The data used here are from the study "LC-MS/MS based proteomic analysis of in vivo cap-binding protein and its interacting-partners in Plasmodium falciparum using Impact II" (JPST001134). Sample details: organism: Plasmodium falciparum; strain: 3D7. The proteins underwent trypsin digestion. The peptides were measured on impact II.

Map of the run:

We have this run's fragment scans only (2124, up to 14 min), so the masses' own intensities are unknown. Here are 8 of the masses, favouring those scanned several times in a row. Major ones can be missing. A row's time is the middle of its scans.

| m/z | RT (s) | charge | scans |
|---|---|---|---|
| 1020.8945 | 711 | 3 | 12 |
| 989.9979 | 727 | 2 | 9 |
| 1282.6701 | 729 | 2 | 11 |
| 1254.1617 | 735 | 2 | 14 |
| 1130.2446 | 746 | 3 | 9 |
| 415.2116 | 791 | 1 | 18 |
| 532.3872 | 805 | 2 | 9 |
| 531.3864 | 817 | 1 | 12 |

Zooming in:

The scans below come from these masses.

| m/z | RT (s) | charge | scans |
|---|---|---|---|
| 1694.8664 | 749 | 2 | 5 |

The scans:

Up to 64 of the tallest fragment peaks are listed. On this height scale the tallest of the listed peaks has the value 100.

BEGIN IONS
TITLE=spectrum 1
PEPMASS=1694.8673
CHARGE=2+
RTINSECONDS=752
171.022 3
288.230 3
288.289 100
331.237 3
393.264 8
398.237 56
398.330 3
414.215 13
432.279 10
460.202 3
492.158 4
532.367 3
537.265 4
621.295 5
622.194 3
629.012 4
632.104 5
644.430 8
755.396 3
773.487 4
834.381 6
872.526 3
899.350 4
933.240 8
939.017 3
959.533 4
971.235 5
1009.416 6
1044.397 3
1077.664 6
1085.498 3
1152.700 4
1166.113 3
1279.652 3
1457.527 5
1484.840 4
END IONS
Ranking:
1) YGIDATNVGDEGGFAPNILNANEALDLLVTAIK, 0.60
Peak identities: 331.237: y3, 432.279: y4, 621.295: b6, 644.430: y6, 1484.840: y14

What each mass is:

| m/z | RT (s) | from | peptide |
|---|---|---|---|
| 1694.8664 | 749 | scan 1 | YGIDATNVGDEGGFAPNILNANEALDLLVTAIK (uncertain) |